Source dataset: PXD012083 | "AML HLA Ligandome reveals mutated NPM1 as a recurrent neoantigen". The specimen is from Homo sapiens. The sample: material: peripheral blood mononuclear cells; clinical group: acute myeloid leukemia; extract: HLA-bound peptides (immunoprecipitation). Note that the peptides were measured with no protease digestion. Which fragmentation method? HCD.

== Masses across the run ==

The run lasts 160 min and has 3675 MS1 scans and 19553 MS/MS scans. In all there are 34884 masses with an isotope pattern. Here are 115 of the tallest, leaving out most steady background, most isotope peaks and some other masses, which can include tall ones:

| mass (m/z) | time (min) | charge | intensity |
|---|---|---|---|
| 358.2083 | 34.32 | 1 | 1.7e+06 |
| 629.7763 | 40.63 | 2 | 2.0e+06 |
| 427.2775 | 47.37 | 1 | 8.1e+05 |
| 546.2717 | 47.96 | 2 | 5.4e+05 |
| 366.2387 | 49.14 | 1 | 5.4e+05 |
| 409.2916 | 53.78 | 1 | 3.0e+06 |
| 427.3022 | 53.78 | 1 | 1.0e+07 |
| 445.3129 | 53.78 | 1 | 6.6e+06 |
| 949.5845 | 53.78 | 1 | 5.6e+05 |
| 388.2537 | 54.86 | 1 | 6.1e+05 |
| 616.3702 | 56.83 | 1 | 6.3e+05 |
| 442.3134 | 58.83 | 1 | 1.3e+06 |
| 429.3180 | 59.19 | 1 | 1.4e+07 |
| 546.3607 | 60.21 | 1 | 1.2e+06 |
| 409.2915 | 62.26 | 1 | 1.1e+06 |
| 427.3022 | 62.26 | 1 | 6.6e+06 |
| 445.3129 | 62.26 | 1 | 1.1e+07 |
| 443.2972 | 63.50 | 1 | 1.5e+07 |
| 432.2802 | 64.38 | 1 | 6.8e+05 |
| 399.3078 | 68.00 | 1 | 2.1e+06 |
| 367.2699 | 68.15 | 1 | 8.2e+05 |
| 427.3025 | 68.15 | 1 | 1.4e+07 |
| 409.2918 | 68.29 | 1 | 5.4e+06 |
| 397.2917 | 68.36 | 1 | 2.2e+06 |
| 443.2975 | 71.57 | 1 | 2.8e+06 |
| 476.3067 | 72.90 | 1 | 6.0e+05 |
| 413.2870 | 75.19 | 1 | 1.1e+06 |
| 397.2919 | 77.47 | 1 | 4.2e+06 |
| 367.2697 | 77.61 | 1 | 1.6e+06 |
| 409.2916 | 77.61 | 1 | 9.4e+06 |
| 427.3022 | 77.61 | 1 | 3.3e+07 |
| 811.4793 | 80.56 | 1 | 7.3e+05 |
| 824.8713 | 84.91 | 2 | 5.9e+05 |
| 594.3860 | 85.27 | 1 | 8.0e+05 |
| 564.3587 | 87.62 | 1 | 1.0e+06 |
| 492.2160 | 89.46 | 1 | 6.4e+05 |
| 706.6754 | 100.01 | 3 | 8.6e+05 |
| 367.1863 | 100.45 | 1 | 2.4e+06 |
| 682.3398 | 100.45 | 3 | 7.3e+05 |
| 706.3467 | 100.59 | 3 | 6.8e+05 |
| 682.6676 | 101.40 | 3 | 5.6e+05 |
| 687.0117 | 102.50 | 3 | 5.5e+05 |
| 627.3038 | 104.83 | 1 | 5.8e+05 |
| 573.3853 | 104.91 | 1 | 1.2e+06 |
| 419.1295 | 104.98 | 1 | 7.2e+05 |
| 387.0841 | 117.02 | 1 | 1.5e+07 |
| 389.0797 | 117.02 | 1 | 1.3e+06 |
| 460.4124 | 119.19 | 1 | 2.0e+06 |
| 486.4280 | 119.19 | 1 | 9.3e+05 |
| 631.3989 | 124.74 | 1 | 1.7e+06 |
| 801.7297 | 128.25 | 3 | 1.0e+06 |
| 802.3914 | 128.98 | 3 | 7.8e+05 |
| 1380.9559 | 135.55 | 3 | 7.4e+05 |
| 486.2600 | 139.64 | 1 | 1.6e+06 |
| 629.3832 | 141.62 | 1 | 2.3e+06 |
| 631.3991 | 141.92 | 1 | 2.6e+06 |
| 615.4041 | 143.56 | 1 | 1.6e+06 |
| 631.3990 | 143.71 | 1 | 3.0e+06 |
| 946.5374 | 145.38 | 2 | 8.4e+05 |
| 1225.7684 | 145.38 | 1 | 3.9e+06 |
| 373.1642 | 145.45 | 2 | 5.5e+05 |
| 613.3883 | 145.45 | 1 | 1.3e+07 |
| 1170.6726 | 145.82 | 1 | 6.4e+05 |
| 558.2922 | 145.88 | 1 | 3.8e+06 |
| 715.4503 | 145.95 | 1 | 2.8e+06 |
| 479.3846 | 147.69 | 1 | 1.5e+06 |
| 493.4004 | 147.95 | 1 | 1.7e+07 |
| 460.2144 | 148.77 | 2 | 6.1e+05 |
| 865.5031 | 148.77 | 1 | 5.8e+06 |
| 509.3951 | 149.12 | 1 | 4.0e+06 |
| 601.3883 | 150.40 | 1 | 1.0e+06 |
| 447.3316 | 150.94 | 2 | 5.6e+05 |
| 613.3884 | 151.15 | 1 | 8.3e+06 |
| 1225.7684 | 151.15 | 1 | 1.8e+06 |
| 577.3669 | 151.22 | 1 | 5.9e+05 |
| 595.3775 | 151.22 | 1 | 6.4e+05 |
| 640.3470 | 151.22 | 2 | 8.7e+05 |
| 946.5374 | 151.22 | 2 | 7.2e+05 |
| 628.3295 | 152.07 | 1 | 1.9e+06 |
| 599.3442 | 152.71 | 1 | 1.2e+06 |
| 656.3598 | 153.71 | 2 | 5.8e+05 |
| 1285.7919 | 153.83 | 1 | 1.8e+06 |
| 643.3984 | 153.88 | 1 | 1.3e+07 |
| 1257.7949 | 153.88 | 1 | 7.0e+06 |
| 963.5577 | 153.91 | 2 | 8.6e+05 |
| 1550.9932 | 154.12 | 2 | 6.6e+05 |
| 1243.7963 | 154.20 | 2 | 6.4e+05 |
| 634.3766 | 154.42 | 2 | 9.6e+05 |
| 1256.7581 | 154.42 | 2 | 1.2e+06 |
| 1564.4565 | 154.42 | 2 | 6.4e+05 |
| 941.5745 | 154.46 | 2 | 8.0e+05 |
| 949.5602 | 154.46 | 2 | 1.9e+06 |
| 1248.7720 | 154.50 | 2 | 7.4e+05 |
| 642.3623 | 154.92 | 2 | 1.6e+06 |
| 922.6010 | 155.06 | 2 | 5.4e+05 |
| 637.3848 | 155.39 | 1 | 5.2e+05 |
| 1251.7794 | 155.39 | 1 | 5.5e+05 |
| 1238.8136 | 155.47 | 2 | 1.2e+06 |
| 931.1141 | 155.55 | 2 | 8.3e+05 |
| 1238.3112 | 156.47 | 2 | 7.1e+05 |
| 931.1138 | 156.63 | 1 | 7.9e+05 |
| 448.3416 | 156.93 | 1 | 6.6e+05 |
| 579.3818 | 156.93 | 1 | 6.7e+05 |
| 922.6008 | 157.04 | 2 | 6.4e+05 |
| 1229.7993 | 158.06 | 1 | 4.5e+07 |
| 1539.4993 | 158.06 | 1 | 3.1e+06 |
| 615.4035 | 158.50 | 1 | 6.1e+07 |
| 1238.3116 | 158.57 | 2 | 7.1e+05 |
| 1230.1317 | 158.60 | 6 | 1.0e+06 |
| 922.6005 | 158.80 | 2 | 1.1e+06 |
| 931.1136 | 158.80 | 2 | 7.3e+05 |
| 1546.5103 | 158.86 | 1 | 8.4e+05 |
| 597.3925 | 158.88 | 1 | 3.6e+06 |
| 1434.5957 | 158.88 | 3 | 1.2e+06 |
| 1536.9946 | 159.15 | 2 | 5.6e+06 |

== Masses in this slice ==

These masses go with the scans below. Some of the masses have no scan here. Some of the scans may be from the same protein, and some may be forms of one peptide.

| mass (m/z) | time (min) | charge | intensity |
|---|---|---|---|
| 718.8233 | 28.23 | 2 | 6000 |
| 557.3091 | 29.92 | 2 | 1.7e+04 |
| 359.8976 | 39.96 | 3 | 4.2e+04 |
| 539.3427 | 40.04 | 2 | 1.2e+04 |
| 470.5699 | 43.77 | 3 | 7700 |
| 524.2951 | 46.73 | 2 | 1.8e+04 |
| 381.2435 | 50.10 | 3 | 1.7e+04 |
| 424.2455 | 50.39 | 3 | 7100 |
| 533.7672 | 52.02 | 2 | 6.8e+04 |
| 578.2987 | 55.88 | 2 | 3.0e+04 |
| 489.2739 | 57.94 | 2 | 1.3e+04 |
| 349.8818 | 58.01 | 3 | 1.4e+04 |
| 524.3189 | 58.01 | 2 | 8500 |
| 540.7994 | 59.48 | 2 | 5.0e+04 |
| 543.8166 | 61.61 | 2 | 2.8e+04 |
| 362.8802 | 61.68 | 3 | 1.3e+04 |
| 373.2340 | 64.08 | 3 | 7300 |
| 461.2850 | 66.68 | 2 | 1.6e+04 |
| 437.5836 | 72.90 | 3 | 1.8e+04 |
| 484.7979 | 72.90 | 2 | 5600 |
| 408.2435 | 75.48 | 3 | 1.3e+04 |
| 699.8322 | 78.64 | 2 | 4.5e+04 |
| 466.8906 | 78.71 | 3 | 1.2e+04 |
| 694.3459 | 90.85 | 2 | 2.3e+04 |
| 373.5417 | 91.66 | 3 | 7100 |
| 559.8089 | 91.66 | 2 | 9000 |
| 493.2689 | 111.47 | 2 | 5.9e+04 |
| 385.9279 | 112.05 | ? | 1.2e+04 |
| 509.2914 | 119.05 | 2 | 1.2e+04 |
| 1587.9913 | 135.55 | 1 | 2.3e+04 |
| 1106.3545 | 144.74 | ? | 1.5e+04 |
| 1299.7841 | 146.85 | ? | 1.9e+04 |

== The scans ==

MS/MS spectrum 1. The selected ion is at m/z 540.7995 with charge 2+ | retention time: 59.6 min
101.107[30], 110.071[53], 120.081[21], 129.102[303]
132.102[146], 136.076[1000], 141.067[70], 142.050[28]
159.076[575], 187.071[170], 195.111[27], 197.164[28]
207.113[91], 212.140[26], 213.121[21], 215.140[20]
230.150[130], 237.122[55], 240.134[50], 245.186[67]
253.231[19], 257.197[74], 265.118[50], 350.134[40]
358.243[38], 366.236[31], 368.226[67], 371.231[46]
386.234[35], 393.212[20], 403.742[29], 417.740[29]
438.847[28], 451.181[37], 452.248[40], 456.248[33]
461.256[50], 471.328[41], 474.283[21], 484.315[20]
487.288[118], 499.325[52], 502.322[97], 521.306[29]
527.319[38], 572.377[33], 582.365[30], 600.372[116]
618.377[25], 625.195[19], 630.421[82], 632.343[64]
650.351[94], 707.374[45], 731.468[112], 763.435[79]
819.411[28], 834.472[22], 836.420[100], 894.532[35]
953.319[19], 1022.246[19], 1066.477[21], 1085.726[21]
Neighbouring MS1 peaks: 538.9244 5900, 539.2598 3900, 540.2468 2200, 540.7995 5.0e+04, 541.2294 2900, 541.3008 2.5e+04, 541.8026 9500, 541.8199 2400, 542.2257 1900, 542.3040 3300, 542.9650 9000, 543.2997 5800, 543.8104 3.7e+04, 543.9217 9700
Peak labels: imm. K at 101.107 | y1 at 132.102 | imm. Y at 136.076 | a2 at 159.076 | b2 at 187.071 | internal TK-H2O at 212.140 | internal TK at 230.150 | internal YT-CO at 237.122 | y2 at 245.186 | internal KK at 257.197 | internal YT at 265.118 | b3 at 350.134 | internal TKK at 358.243 | y6++ at 366.236 | internal KEL at 371.231 | internal YTK at 393.212 | b4 at 451.181 | y8-H2O++ at 474.283 | y4-H2O at 484.315 | internal TKKE at 487.288 | internal KKEL at 499.325 | y4 at 502.322 | internal YTKK at 521.306 | y5 at 630.421 | b6 at 707.374 | y6 at 731.468 | b7 at 836.420 | y7 at 894.532
Peptide: DAYTKKELI - 0.99
From: Talin-1 (TLN1, Q9Y490)

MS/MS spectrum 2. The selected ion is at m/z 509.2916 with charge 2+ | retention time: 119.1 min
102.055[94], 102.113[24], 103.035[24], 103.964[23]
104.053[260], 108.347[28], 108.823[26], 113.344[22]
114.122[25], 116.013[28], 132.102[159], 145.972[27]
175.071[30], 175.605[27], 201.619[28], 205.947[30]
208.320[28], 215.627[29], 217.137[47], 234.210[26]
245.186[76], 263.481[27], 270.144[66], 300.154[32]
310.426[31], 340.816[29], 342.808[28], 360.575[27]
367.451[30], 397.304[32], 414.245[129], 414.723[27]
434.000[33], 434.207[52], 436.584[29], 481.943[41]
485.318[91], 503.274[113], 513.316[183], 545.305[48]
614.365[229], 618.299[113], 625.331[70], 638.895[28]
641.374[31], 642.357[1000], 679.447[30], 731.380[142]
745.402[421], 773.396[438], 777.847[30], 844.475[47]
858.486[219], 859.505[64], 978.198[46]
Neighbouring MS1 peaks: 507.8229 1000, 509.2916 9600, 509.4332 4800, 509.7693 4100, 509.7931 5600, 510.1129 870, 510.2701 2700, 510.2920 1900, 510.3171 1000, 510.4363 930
Peak labels: imm. E at 102.055 | imm. M at 104.053 | y1 at 132.102 | y2 at 245.186 | b4 at 414.245 | a5 at 485.318 | b5 at 513.316 | a6 at 614.365 | b6-NH3 at 625.331 | b6 at 642.357 | a7 at 745.402 | b7 at 773.396
Peptide: RSAVVEMLI - 0.99
From: Scaffold protein ILK (ILK, Q13418)

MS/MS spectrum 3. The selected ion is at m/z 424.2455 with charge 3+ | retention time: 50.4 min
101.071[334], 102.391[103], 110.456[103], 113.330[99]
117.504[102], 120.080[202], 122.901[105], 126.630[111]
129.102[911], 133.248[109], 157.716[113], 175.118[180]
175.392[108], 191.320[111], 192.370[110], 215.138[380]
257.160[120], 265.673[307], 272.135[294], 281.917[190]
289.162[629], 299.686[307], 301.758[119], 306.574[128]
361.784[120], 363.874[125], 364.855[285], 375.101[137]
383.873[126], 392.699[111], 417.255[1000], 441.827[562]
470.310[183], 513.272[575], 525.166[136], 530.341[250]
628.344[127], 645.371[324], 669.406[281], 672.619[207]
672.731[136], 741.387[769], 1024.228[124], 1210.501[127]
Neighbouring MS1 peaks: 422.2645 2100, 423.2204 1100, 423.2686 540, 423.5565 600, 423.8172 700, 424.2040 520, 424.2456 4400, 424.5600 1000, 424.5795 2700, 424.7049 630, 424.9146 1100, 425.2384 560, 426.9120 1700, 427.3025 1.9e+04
Peak labels: a2 at 101.071 | y1 at 175.118 | y4-NH3++ at 257.160 | y4++ at 265.673 | y2-NH3 at 272.135 | y2 at 289.162 | y3 at 417.255 | b5 at 513.272 | y4 at 530.341 | y5-NH3 at 628.344 | y5 at 645.371 | b7 at 741.387
Peptide: GAIRDIDLKNR - 0.99
From: Serine/arginine-rich splicing factor 1 (SRSF1, Q07955)

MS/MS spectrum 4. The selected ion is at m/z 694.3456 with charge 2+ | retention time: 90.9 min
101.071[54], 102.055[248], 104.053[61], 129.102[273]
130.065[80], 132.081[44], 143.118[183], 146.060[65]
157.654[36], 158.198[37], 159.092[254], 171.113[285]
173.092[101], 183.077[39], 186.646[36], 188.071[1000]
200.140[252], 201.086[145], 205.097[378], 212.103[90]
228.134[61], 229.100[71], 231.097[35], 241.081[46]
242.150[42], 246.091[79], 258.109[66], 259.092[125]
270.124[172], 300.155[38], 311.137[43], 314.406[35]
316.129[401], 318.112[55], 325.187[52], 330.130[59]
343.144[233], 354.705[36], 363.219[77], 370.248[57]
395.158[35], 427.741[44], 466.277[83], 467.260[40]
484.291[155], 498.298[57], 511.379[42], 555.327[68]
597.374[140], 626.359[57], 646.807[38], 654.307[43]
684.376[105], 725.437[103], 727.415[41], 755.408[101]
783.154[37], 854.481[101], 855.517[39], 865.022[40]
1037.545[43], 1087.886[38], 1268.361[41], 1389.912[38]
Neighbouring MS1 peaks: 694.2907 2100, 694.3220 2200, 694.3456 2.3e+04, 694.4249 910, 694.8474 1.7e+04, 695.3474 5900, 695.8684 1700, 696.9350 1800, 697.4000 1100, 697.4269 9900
Peak labels: imm. Q at 101.071 | imm. E at 102.055 | a2 at 143.118 | imm. W at 159.092 | b2 at 171.113 | y1 at 205.097 | b3 at 242.150 | y2-H2O at 316.129 | internal EAE at 330.130 | b7-NH3++ at 354.705 | b7++ at 363.219 | b4 at 370.248 | b8++ at 427.741 | b5-H2O at 466.277 | b5-NH3 at 467.260 | b5 at 484.291 | b6 at 597.374 | b7 at 725.437 | b8 at 854.481 | b10-NH3 at 1037.545
Peptide: VAAKNLQEAEEW - 0.99
From: Vimentin (VIM, P08670)

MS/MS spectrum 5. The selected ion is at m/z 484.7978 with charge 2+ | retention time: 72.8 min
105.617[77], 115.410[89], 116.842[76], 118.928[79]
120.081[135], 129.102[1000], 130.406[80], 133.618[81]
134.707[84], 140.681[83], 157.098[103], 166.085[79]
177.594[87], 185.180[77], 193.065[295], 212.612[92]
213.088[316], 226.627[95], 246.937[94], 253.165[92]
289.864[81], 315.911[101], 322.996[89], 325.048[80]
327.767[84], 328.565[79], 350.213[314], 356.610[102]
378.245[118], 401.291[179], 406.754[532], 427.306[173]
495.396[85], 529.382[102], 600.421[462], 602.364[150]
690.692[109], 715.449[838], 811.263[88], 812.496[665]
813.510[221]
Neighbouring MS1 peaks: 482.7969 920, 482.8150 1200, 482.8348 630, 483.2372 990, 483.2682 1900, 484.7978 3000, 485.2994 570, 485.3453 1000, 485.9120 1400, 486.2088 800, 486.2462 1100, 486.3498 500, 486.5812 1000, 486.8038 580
Peak labels: a2 at 129.102 | b2 at 157.098 | internal PD at 213.088 | y3 at 401.291 | y7++ at 406.754 | y4 at 529.382 | y5 at 600.421 | y6 at 715.449 | y7 at 812.496
Peptide: GVPDAKIRI - 0.99
From: Large ribosomal subunit protein uL16 (RPL10, P27635) (or a close relative)

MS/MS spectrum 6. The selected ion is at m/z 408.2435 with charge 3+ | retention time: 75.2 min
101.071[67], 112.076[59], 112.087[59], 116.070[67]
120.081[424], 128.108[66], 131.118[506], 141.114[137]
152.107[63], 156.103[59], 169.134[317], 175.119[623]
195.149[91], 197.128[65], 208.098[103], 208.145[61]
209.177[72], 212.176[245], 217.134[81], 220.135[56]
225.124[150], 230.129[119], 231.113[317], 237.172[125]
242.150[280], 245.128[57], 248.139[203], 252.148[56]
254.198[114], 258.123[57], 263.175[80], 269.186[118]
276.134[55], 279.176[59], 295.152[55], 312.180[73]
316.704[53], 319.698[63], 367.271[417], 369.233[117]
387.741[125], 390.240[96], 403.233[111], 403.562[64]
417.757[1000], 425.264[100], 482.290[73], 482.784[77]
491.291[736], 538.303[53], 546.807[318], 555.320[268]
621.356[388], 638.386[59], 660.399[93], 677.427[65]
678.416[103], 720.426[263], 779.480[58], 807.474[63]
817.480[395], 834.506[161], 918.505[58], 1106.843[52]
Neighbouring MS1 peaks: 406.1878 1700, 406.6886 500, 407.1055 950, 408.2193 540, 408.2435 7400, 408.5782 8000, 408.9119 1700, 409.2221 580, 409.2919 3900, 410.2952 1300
Peak labels: imm. Q at 101.071 | imm. R-NH3 at 112.087 | imm. F at 120.081 | internal PV-CO at 169.134 | y1 at 175.119 | internal PV at 197.128 | internal FP-CO at 217.134 | b2-NH3 at 225.124 | b2 at 242.150 | internal FP at 245.128 | internal QF-CO at 248.139 | internal QF at 276.134 | y2-NH3 at 295.152 | y2 at 312.180 | y5++ at 319.698 | y6++ at 369.233 | y7++ at 417.757 | y3 at 425.264 | y8-NH3++ at 482.784 | y8++ at 491.291 | y9-NH3++ at 546.807 | y9++ at 555.320 | y5-NH3 at 621.356 | y5 at 638.386 | internal PVGRIH at 660.399 | y6-NH3 at 720.426 | y7-NH3 at 817.480 | y7 at 834.506
Peptide: LQFPVGRIHR - 0.99
From: Histone H2A type 1-A (H2AC1, Q96QV6) (or a close relative)

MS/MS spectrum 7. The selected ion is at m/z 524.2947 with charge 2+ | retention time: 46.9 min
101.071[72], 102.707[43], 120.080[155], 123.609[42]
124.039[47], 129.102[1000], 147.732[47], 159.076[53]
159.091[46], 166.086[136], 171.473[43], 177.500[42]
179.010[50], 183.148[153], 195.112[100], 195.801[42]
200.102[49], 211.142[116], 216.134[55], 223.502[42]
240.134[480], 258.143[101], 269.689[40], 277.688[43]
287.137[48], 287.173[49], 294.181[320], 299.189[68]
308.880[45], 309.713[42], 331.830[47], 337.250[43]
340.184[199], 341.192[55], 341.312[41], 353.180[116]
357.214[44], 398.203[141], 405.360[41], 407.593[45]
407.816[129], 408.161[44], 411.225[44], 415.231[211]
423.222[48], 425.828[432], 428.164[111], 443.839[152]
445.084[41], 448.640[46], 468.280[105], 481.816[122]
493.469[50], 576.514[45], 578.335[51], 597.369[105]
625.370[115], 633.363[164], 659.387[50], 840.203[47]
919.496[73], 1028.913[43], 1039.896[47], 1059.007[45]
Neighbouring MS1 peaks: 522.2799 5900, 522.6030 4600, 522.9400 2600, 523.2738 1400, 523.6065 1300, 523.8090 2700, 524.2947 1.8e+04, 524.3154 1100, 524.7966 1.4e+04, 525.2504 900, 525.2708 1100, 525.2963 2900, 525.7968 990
Peak labels: imm. Q at 101.071 | imm. F at 120.080 | y1 at 166.086 | b2 at 216.134 | internal SAQ at 287.137 | b3 at 287.173 | y2 at 294.181 | b4-NH3 at 398.203 | b4 at 415.231 | y3 at 423.222 | internal PIEK at 468.280 | a6 at 597.369 | b6 at 625.370 | y5 at 633.363 | y8 at 919.496
Peptide: KSAQPIEKF - 0.99
From: Cyclin-dependent kinase 6 (CDK6, Q00534)

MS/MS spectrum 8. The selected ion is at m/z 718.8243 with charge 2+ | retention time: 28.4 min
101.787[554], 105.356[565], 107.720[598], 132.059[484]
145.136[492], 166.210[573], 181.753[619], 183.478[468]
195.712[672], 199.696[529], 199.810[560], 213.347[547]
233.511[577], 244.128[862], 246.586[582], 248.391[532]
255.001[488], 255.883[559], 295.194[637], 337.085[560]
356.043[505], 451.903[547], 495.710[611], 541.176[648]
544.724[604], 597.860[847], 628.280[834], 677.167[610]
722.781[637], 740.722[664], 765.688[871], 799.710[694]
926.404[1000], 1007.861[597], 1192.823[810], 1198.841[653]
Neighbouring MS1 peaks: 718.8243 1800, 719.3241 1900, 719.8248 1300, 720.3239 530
Peak labels: no assignments
Peptide: not identified

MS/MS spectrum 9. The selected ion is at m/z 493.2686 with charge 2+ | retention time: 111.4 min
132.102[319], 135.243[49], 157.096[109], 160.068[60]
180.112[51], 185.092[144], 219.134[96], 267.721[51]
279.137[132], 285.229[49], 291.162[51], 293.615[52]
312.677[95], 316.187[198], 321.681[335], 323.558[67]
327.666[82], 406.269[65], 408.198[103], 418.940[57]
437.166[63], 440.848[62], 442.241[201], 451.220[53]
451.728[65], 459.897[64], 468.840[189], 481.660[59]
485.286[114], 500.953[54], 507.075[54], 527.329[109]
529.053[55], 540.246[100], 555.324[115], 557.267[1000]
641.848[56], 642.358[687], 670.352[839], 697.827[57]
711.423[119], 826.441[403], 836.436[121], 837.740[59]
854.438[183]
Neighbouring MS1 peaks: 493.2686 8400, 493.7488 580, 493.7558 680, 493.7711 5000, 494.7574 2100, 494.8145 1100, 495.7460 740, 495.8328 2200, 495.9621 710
Peak labels: y1 at 132.102 | internal PS-CO at 157.096 | internal PS at 185.092 | y2 at 219.134 | b5++ at 279.137 | y3 at 316.187 | b4 at 442.241 | b5-NH3 at 540.246 | b5 at 557.267 | a6 at 642.358 | b6 at 670.352 | a8 at 826.441 | b8 at 854.438
Peptide: DGLRDLPSI - 0.99
From: Phosphatidate phosphatase LPIN1 (LPIN1, Q14693)

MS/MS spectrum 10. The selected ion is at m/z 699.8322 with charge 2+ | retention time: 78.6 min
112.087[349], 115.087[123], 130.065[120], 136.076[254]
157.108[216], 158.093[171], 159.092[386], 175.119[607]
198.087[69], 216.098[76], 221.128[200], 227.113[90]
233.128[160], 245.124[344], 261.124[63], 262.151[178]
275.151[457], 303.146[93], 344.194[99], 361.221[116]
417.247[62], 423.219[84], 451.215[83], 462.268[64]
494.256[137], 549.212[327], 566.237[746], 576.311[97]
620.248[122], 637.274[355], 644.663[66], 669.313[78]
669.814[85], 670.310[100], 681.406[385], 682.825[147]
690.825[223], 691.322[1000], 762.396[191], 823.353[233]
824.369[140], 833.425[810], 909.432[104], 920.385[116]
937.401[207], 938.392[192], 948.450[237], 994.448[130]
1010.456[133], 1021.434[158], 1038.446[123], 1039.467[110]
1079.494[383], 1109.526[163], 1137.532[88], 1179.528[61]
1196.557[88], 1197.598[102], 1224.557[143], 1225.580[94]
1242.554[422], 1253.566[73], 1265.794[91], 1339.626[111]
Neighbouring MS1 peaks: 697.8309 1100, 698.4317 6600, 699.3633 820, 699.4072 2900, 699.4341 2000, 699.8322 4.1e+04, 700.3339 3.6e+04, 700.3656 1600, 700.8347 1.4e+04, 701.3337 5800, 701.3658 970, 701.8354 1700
Peak labels: imm. R-NH3 at 112.087 | imm. Y at 136.076 | y1-H2O at 157.108 | y1-NH3 at 158.093 | imm. W at 159.092 | y1 at 175.119 | internal NT-H2O at 198.087 | internal NT at 216.098 | y2-NH3 at 245.124 | y2 at 262.151 | b2-NH3 at 303.146 | y3-NH3 at 344.194 | y3 at 361.221 | a3 at 423.219 | b3 at 451.215 | y4 at 462.268 | b4-NH3 at 549.212 | b4 at 566.237 | y5 at 576.311 | b5-NH3 at 620.248 | b5 at 637.274 | prec-H2O++ at 690.825 | prec-NH3++ at 691.322 | y6 at 762.396 | b6 at 823.353 | y7 at 833.425 | b7-NH3 at 920.385 | b7 at 937.401 | y8 at 948.450 | a8 at 1010.456 | b8-NH3 at 1021.434 | b8 at 1038.446 | y9 at 1079.494 | a9 at 1109.526 | b9 at 1137.532 | a10 at 1196.557 | b10 at 1224.557 | y10 at 1242.554
Peptide: RYMDAWNTVSR - 0.99
From: Mitochondrial import inner membrane translocase subunit Tim13 (TIMM13, Q9Y5L4)

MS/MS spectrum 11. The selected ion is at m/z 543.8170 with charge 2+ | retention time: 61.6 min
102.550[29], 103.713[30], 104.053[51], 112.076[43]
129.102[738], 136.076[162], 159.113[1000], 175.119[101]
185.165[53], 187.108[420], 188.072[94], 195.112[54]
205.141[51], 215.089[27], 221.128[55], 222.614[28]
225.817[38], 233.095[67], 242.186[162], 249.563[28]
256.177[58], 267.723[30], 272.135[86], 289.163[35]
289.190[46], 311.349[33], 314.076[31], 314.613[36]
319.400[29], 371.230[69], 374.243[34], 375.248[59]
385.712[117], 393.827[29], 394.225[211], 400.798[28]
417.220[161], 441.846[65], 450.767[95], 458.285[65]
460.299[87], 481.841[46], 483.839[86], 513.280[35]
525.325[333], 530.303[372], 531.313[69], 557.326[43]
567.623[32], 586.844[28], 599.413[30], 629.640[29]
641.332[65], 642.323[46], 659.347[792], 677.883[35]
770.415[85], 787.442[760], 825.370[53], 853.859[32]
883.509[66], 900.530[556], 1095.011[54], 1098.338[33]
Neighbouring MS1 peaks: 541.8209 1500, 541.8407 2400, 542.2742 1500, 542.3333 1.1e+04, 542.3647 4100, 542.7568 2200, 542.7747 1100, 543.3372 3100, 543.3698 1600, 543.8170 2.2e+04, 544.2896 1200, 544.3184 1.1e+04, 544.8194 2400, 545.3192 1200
Peak labels: a2 at 159.113 | y1 at 175.119 | b2 at 187.108 | internal LK at 242.186 | y2-NH3 at 272.135 | y2 at 289.163 | internal LKE at 371.230 | y6-NH3++ at 385.712 | y6++ at 394.225 | y3 at 417.220 | y7++ at 450.767 | y4-NH3 at 513.280 | y4 at 530.303 | b5 at 557.326 | y5-H2O at 641.332 | y5-NH3 at 642.323 | y5 at 659.347 | y6-NH3 at 770.415 | y6 at 787.442 | y7-NH3 at 883.509 | y7 at 900.530
Peptide: SVLKELQNR - 0.99
From: Nucleolar pre-ribosomal-associated protein 1 (URB1, O60287)

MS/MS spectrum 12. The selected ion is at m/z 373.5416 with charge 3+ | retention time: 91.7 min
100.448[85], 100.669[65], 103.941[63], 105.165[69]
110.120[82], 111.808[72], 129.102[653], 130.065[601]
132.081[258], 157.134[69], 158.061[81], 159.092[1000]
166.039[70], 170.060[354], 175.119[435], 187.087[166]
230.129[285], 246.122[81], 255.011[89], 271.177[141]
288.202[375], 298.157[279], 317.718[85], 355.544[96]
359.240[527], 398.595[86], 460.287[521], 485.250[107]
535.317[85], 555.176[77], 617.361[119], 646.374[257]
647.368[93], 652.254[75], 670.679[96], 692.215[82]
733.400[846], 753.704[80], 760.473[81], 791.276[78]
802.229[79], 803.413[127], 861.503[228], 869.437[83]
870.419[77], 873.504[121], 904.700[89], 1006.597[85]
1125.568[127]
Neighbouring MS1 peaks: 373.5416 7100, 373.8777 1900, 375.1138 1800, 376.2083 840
Peak labels: imm. W at 159.092 | y1 at 175.119 | a2 at 230.129 | y2-NH3 at 271.177 | y2 at 288.202 | y3 at 359.240 | y4 at 460.287 | y5 at 646.374 | y6 at 733.400 | y7 at 861.503
Peptide: AWKSWTALR - 0.98
From: Protein disulfide-isomerase TMX3 (TMX3, Q96JJ7)

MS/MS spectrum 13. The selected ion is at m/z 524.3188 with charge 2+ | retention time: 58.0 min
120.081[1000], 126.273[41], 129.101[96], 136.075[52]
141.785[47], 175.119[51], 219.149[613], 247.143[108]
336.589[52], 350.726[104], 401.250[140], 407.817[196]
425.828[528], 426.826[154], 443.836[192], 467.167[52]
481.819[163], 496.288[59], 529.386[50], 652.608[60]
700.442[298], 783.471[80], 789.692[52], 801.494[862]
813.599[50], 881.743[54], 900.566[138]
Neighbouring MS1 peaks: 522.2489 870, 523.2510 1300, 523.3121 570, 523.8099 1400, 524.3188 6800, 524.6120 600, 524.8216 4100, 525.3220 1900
Peak labels: imm. F at 120.081 | y1 at 175.119 | a2 at 219.149 | b2 at 247.143 | y6++ at 350.726 | y7++ at 401.250 | y4 at 529.386 | y6 at 700.442 | y7-H2O at 783.471 | y7 at 801.494 | y8 at 900.566
Peptide: FVTGNKILR - 0.99
From: Small ribosomal subunit protein uS15 (RPS13, P62277)

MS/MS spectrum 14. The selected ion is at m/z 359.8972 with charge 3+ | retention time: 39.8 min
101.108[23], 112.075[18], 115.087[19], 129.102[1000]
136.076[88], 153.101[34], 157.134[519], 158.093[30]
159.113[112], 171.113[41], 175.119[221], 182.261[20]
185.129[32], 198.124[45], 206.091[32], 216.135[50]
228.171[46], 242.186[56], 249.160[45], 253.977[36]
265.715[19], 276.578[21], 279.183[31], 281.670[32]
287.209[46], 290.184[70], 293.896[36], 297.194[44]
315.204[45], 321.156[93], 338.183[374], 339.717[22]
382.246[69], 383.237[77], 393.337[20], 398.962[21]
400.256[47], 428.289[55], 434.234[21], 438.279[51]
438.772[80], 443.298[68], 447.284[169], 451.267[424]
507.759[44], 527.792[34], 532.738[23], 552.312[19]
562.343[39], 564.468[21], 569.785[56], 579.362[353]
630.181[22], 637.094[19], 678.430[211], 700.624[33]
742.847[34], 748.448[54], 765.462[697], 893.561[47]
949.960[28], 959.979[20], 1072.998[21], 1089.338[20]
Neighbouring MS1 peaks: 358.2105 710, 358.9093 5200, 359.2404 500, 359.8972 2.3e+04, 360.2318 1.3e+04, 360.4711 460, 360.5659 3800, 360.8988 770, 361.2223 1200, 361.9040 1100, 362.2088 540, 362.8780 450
Peak labels: imm. K at 101.108 | imm. Y at 136.076 | a2 at 157.134 | y1-NH3 at 158.093 | y1 at 175.119 | b2 at 185.129 | internal KS-H2O at 198.124 | internal KS at 216.135 | internal VK at 228.171 | internal IK at 242.186 | y4-NH3++ at 281.670 | y4++ at 290.184 | internal KSV-H2O at 297.194 | internal KSV at 315.204 | y2-NH3 at 321.156 | y2 at 338.183 | y5++ at 339.717 | b4-H2O at 382.246 | y6++ at 383.237 | b4 at 400.256 | internal IKSV at 428.289 | y7-H2O++ at 438.279 | y7-NH3++ at 438.772 | internal KSVK at 443.298 | y7++ at 447.284 | y3 at 451.267 | y4 at 579.362 | y5 at 678.430 | y6 at 765.462 | y7 at 893.561
Peptide: AIKSVKIYR - 0.99
From: Coatomer subunit beta (COPB1, P53618)

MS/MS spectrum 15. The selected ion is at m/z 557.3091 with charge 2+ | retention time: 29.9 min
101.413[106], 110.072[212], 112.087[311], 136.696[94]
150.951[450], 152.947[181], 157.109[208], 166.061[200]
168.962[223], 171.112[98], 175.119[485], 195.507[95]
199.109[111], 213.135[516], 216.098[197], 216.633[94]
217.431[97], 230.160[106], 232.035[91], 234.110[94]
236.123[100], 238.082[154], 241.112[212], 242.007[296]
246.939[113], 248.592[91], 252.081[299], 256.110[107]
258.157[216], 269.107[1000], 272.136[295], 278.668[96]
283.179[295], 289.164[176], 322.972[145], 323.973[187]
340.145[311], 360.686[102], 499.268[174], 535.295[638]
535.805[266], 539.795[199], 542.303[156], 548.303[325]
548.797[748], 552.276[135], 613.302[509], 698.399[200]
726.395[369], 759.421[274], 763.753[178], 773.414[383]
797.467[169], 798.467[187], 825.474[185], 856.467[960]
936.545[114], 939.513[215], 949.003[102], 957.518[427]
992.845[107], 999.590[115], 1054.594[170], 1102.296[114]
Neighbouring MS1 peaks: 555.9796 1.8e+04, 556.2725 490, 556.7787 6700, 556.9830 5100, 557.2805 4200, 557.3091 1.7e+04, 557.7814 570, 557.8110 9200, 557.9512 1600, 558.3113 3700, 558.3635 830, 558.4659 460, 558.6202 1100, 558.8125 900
Peak labels: imm. R-NH3 at 112.087 | y1-H2O at 157.109 | y1 at 175.119 | a2 at 230.160 | b2 at 258.157 | y2-NH3 at 272.136 | y2 at 289.164 | b5 at 499.268 | prec-H2O++ at 548.303 | prec-NH3++ at 548.797 | b6 at 613.302 | a7 at 698.399 | b7 at 726.395 | y7 at 759.421 | a8 at 797.467 | b8 at 825.474 | y8 at 856.467 | b9 at 939.513 | y9 at 957.518
Peptide: RTPSGNLVNR - 0.99
From: Multidrug resistance-associated protein 1 (ABCC1, P33527)

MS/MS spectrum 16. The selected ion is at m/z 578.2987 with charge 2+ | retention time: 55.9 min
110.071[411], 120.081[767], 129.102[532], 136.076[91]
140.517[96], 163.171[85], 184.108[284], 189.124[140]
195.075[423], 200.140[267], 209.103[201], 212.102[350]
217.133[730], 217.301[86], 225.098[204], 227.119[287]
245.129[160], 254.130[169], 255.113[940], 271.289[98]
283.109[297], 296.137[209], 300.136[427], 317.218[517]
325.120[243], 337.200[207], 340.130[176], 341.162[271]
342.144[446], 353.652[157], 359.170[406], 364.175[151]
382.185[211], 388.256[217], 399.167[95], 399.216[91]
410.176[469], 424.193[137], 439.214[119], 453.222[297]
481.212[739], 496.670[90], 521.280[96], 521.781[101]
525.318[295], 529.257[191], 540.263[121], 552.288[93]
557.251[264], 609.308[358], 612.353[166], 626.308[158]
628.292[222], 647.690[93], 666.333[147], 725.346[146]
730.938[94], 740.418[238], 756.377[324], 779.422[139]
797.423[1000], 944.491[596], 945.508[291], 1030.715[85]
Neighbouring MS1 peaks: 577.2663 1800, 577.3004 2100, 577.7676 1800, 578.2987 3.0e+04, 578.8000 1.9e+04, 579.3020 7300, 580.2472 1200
Peak labels: imm. H at 110.071 | imm. F at 120.081 | a2 at 184.108 | y2 at 189.124 | b2-NH3 at 195.075 | b2 at 212.102 | internal ASH at 296.137 | y3 at 317.218 | internal HAK at 337.200 | b3-H2O at 341.162 | b3-NH3 at 342.144 | b3 at 359.170 | y4 at 388.256 | b4-NH3 at 399.167 | y9++ at 399.216 | y11++ at 521.280 | y11++ isotope at 521.781 | y5 at 525.318 | y6 at 612.353 | y8 at 740.418 | y9-H2O at 779.422 | y9 at 797.423 | y10 at 944.491
Peptide: NPFGGASHAKGI - 0.99
From: Small ribosomal subunit protein uS12 (RPS23, P62266)

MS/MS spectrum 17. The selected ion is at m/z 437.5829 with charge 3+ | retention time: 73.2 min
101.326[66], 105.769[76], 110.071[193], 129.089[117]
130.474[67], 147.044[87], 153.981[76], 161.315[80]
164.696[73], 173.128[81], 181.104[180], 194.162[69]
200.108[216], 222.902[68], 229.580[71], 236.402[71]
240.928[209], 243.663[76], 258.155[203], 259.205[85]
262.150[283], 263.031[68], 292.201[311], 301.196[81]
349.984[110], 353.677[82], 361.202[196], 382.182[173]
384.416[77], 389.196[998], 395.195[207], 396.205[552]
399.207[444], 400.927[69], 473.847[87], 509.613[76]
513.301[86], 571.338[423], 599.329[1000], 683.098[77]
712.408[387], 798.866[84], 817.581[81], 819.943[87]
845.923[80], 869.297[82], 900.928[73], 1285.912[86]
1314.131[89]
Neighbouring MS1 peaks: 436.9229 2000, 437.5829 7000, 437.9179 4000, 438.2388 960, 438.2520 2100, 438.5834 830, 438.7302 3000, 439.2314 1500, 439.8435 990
Peak labels: imm. H at 110.071 | y3++ at 200.108 | b2 at 258.155 | y2 at 262.150 | a3 at 361.202 | y3-NH3 at 382.182 | b3 at 389.196 | y3 at 399.207 | a5 at 571.338 | b5 at 599.329 | b6 at 712.408
Peptide: RTMPLLSLHSR - 0.99
From: Ornithine decarboxylase antizyme 1 (OAZ1, P54368)

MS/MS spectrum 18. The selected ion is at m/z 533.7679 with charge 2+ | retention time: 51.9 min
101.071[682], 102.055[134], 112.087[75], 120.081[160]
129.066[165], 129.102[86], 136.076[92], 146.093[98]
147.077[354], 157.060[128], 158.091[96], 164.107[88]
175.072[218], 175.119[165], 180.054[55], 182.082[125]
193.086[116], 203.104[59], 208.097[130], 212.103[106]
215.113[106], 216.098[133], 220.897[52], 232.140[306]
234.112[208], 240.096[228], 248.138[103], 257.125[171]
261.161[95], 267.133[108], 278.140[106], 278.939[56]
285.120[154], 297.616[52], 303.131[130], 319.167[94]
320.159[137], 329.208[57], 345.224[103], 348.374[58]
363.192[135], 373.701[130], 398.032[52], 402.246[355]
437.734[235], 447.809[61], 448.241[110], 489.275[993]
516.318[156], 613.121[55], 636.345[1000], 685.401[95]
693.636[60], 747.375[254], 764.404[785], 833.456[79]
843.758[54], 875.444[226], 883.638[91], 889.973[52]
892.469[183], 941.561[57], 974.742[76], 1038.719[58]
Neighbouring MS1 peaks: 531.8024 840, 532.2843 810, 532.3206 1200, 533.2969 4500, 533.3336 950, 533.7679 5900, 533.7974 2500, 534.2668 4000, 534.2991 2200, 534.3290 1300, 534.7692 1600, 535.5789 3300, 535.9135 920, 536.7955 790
Peak labels: imm. Q at 101.071 | imm. R-NH3 at 112.087 | imm. F at 120.081 | a2 at 147.077 | b2-H2O at 157.060 | y1-NH3 at 158.091 | b2 at 175.072 | y1 at 175.119 | y2-NH3 at 215.113 | internal SQ at 216.098 | y2 at 232.140 | internal QQ at 257.125 | b3-H2O at 285.120 | b3 at 303.131 | y3 at 345.224 | y7-H2O++ at 373.701 | y4 at 402.246 | y8-H2O++ at 437.734 | y5 at 489.275 | y6 at 636.345 | y7-NH3 at 747.375 | y7 at 764.404 | y8-NH3 at 875.444 | y8 at 892.469
Peptide: SSQQFSGIGR - 0.99
From: Probable ATP-dependent RNA helicase DDX17 (DDX17, Q92841)

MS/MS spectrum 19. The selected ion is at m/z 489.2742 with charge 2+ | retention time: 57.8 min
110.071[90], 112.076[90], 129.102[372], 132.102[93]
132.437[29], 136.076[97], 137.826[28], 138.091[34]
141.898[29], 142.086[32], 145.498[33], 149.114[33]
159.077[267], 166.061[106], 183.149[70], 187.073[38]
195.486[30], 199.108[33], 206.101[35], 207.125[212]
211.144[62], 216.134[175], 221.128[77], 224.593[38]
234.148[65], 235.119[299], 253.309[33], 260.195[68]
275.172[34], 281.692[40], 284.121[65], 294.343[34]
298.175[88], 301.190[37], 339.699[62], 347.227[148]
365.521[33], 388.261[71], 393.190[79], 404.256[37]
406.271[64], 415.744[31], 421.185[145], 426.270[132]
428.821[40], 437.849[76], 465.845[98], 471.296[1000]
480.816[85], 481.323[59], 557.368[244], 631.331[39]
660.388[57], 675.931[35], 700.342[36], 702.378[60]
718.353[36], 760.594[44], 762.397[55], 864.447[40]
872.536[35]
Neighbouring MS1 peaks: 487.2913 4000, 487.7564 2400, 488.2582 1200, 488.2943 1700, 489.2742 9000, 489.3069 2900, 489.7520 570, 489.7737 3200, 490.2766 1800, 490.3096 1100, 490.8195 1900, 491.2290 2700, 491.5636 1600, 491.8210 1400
Peak labels: imm. H at 110.071 | y1 at 132.102 | a2 at 159.077 | b2 at 187.073 | y2 at 260.195 | b3 at 284.121 | internal PLS at 298.175 | y3 at 347.227 | a4 at 393.190 | b4 at 421.185 | internal PLSK at 426.270 | y5 at 557.368 | b6 at 631.331 | internal PHPLSK at 660.388 | b7-H2O at 700.342 | b7 at 718.353
Peptide: DAPHPLSKI - 0.99
From: Ornithine decarboxylase antizyme 2 (OAZ2, O95190)

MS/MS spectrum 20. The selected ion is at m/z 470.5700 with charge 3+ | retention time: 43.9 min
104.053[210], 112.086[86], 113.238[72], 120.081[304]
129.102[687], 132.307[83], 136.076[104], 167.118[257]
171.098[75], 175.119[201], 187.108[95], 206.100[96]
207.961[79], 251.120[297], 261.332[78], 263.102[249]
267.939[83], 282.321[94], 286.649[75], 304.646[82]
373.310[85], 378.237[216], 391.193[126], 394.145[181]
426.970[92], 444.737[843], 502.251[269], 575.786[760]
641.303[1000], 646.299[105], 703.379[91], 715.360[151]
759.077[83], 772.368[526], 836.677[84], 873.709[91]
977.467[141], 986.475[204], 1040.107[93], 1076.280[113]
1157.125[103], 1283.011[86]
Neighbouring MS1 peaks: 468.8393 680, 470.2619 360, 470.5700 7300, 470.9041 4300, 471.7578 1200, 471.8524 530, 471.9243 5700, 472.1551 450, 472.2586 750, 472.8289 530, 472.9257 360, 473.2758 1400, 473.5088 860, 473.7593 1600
Peak labels: imm. M at 104.053 | imm. R-NH3 at 112.086 | imm. F at 120.081 | y1 at 175.119 | internal FD at 263.102 | y3 at 391.193 | internal MFD at 394.145 | y8++ at 444.737 | y9++ at 502.251 | y10++ at 575.786 | y11++ at 641.303 | y7-NH3 at 772.368 | y9-NH3 at 986.475
Peptide: KMFDVGGQRSER - 0.99
From: Guanine nucleotide-binding protein G(i) subunit alpha-2 (GNAI2, P04899) (or a close relative)

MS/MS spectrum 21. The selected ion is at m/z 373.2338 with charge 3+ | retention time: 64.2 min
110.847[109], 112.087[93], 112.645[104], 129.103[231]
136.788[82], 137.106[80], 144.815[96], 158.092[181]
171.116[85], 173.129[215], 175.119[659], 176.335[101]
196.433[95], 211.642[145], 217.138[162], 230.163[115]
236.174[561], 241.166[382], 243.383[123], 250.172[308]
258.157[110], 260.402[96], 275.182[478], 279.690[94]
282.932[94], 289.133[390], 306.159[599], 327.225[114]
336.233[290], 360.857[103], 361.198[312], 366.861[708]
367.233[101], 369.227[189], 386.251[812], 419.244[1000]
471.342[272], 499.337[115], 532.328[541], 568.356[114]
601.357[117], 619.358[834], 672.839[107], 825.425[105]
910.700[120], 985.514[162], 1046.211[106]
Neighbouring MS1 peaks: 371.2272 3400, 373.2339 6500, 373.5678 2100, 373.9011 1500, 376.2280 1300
Peak labels: imm. R-NH3 at 112.087 | y1-NH3 at 158.092 | y1 at 175.119 | a2 at 230.163 | b4-H2O++ at 241.166 | b4++ at 250.172 | b2 at 258.157 | y2-NH3 at 289.133 | y2 at 306.159 | prec-H2O+++ at 367.233 | b3-NH3 at 369.227 | b3 at 386.251 | y3 at 419.244 | a4 at 471.342 | b4 at 499.337 | y4 at 532.328 | b5-H2O at 568.356 | y5-H2O at 601.357 | y5 at 619.358
Peptide: RTKLSLIMR - 0.99
From: Fragile X messenger ribonucleoprotein 1 (FMR1, Q06787)

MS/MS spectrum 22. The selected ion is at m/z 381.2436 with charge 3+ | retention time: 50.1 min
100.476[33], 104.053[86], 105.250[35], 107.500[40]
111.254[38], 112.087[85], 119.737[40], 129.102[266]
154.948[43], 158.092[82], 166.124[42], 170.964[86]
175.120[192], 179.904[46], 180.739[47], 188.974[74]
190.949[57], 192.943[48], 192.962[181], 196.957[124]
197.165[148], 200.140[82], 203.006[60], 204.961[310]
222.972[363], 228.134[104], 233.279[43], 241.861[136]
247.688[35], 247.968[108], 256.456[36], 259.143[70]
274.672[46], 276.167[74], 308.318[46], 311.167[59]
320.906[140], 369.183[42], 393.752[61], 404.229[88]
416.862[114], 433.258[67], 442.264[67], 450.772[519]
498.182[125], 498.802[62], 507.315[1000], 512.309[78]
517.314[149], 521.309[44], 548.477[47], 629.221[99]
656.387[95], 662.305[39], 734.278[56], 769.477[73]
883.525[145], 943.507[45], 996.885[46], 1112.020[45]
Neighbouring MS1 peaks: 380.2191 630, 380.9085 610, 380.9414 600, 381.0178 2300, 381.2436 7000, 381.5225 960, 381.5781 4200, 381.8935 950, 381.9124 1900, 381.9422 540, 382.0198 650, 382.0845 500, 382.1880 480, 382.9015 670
Peak labels: imm. R-NH3 at 112.087 | y1-NH3 at 158.092 | y1 at 175.120 | internal IN-CO at 200.140 | internal IN at 228.134 | y2-NH3 at 259.143 | y2 at 276.167 | y6++ at 393.752 | y3 at 404.229 | y7-NH3++ at 442.264 | y7++ at 450.772 | y8-NH3++ at 498.802 | y8++ at 507.315 | y4 at 517.314 | y5-NH3 at 656.387 | y6-NH3 at 769.477 | y7-NH3 at 883.525
Peptide: KINLRIQTR - 0.99
From: DNA-directed RNA polymerases I and III subunit RPAC2 (POLR1D, P0DPB6)

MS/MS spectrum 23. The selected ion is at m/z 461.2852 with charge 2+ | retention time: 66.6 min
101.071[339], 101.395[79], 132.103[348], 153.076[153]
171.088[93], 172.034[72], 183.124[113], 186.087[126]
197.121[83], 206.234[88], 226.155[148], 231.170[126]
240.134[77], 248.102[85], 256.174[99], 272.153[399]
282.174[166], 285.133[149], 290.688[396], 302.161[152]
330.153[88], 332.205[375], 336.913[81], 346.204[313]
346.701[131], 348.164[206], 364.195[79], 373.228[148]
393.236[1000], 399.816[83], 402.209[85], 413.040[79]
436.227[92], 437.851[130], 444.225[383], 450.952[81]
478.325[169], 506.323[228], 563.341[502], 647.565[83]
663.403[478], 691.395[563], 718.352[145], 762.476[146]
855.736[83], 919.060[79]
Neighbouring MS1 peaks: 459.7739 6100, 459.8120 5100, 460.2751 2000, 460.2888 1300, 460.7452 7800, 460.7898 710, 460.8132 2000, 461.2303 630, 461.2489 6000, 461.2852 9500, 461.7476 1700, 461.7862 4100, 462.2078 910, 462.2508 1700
Peak labels: imm. Q at 101.071 | y1 at 132.103 | y2 at 231.170 | b2 at 256.174 | b5++ at 282.174 | b6++ at 346.204 | b3 at 393.236 | internal HIGQ at 436.227 | a4 at 478.325 | b4 at 506.323 | b5 at 563.341 | a6 at 663.403 | b6 at 691.395
Peptide: RVHIGQVI - 0.99
From: Large ribosomal subunit protein uL16 (RPL10, P27635) (or a close relative)

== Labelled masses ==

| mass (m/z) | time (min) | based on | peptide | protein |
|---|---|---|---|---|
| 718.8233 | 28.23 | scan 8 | not assigned | - |
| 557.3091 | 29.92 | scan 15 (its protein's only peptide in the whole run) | RTPSGNLVNR | ABCC1 (rests on one peptide) |
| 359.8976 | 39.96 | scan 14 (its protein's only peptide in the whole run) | AIKSVKIYR | COPB1 (rests on one peptide) |
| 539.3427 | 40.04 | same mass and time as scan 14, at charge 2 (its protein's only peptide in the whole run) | AIKSVKIYR | COPB1 (rests on one peptide) |
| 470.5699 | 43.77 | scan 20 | KMFDVGGQRSER | GNAI2 (or a close relative) |
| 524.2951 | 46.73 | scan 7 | KSAQPIEKF | CDK6 |
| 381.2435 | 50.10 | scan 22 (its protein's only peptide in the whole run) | KINLRIQTR | POLR1D (rests on one peptide) |
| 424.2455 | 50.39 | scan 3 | GAIRDIDLKNR | SRSF1 |
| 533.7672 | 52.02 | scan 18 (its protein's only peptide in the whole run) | SSQQFSGIGR | DDX17 (rests on one peptide) |
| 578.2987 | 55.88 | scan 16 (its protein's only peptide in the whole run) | NPFGGASHAKGI | RPS23 (rests on one peptide) |
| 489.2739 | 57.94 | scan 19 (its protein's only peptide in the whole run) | DAPHPLSKI | OAZ2 (rests on one peptide) |
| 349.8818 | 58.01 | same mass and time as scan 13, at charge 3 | FVTGNKILR | RPS13 |
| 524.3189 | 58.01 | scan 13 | FVTGNKILR | RPS13 |
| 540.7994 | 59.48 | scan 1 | DAYTKKELI | TLN1 |
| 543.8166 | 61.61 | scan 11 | SVLKELQNR | URB1 |
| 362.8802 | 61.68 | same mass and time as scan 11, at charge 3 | SVLKELQNR | URB1 |
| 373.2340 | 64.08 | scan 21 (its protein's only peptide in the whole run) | RTKLSLIMR | FMR1 (rests on one peptide) |
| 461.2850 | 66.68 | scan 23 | RVHIGQVI | RPL10 (or a close relative) |
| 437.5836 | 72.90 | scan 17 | RTMPLLSLHSR | OAZ1 |
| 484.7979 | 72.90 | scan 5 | GVPDAKIRI | RPL10 (or a close relative) |
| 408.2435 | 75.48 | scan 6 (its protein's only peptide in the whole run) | LQFPVGRIHR | H2AC1 (or a close relative) (rests on one peptide) |
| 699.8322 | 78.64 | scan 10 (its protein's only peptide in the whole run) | RYMDAWNTVSR | TIMM13 (rests on one peptide) |
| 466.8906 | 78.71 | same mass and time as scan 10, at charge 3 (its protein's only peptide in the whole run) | RYMDAWNTVSR | TIMM13 (rests on one peptide) |
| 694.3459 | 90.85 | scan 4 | VAAKNLQEAEEW | VIM |
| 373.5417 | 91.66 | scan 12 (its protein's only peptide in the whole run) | AWKSWTALR | TMX3 (rests on one peptide) |
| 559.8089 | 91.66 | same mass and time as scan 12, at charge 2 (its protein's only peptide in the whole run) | AWKSWTALR | TMX3 (rests on one peptide) |
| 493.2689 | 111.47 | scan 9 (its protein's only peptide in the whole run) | DGLRDLPSI | LPIN1 (rests on one peptide) |
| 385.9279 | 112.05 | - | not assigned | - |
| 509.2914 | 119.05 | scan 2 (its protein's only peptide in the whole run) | RSAVVEMLI | ILK (rests on one peptide) |
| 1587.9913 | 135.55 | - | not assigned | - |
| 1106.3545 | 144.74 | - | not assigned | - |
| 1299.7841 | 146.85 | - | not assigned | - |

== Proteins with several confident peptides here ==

- Scans 5 and 23: 2 peptides of Large ribosomal subunit protein uL16 (RPL10, P27635). These scans cover residues 25-33 and 128-135 of its 214 residues. Each could also come from a close relative.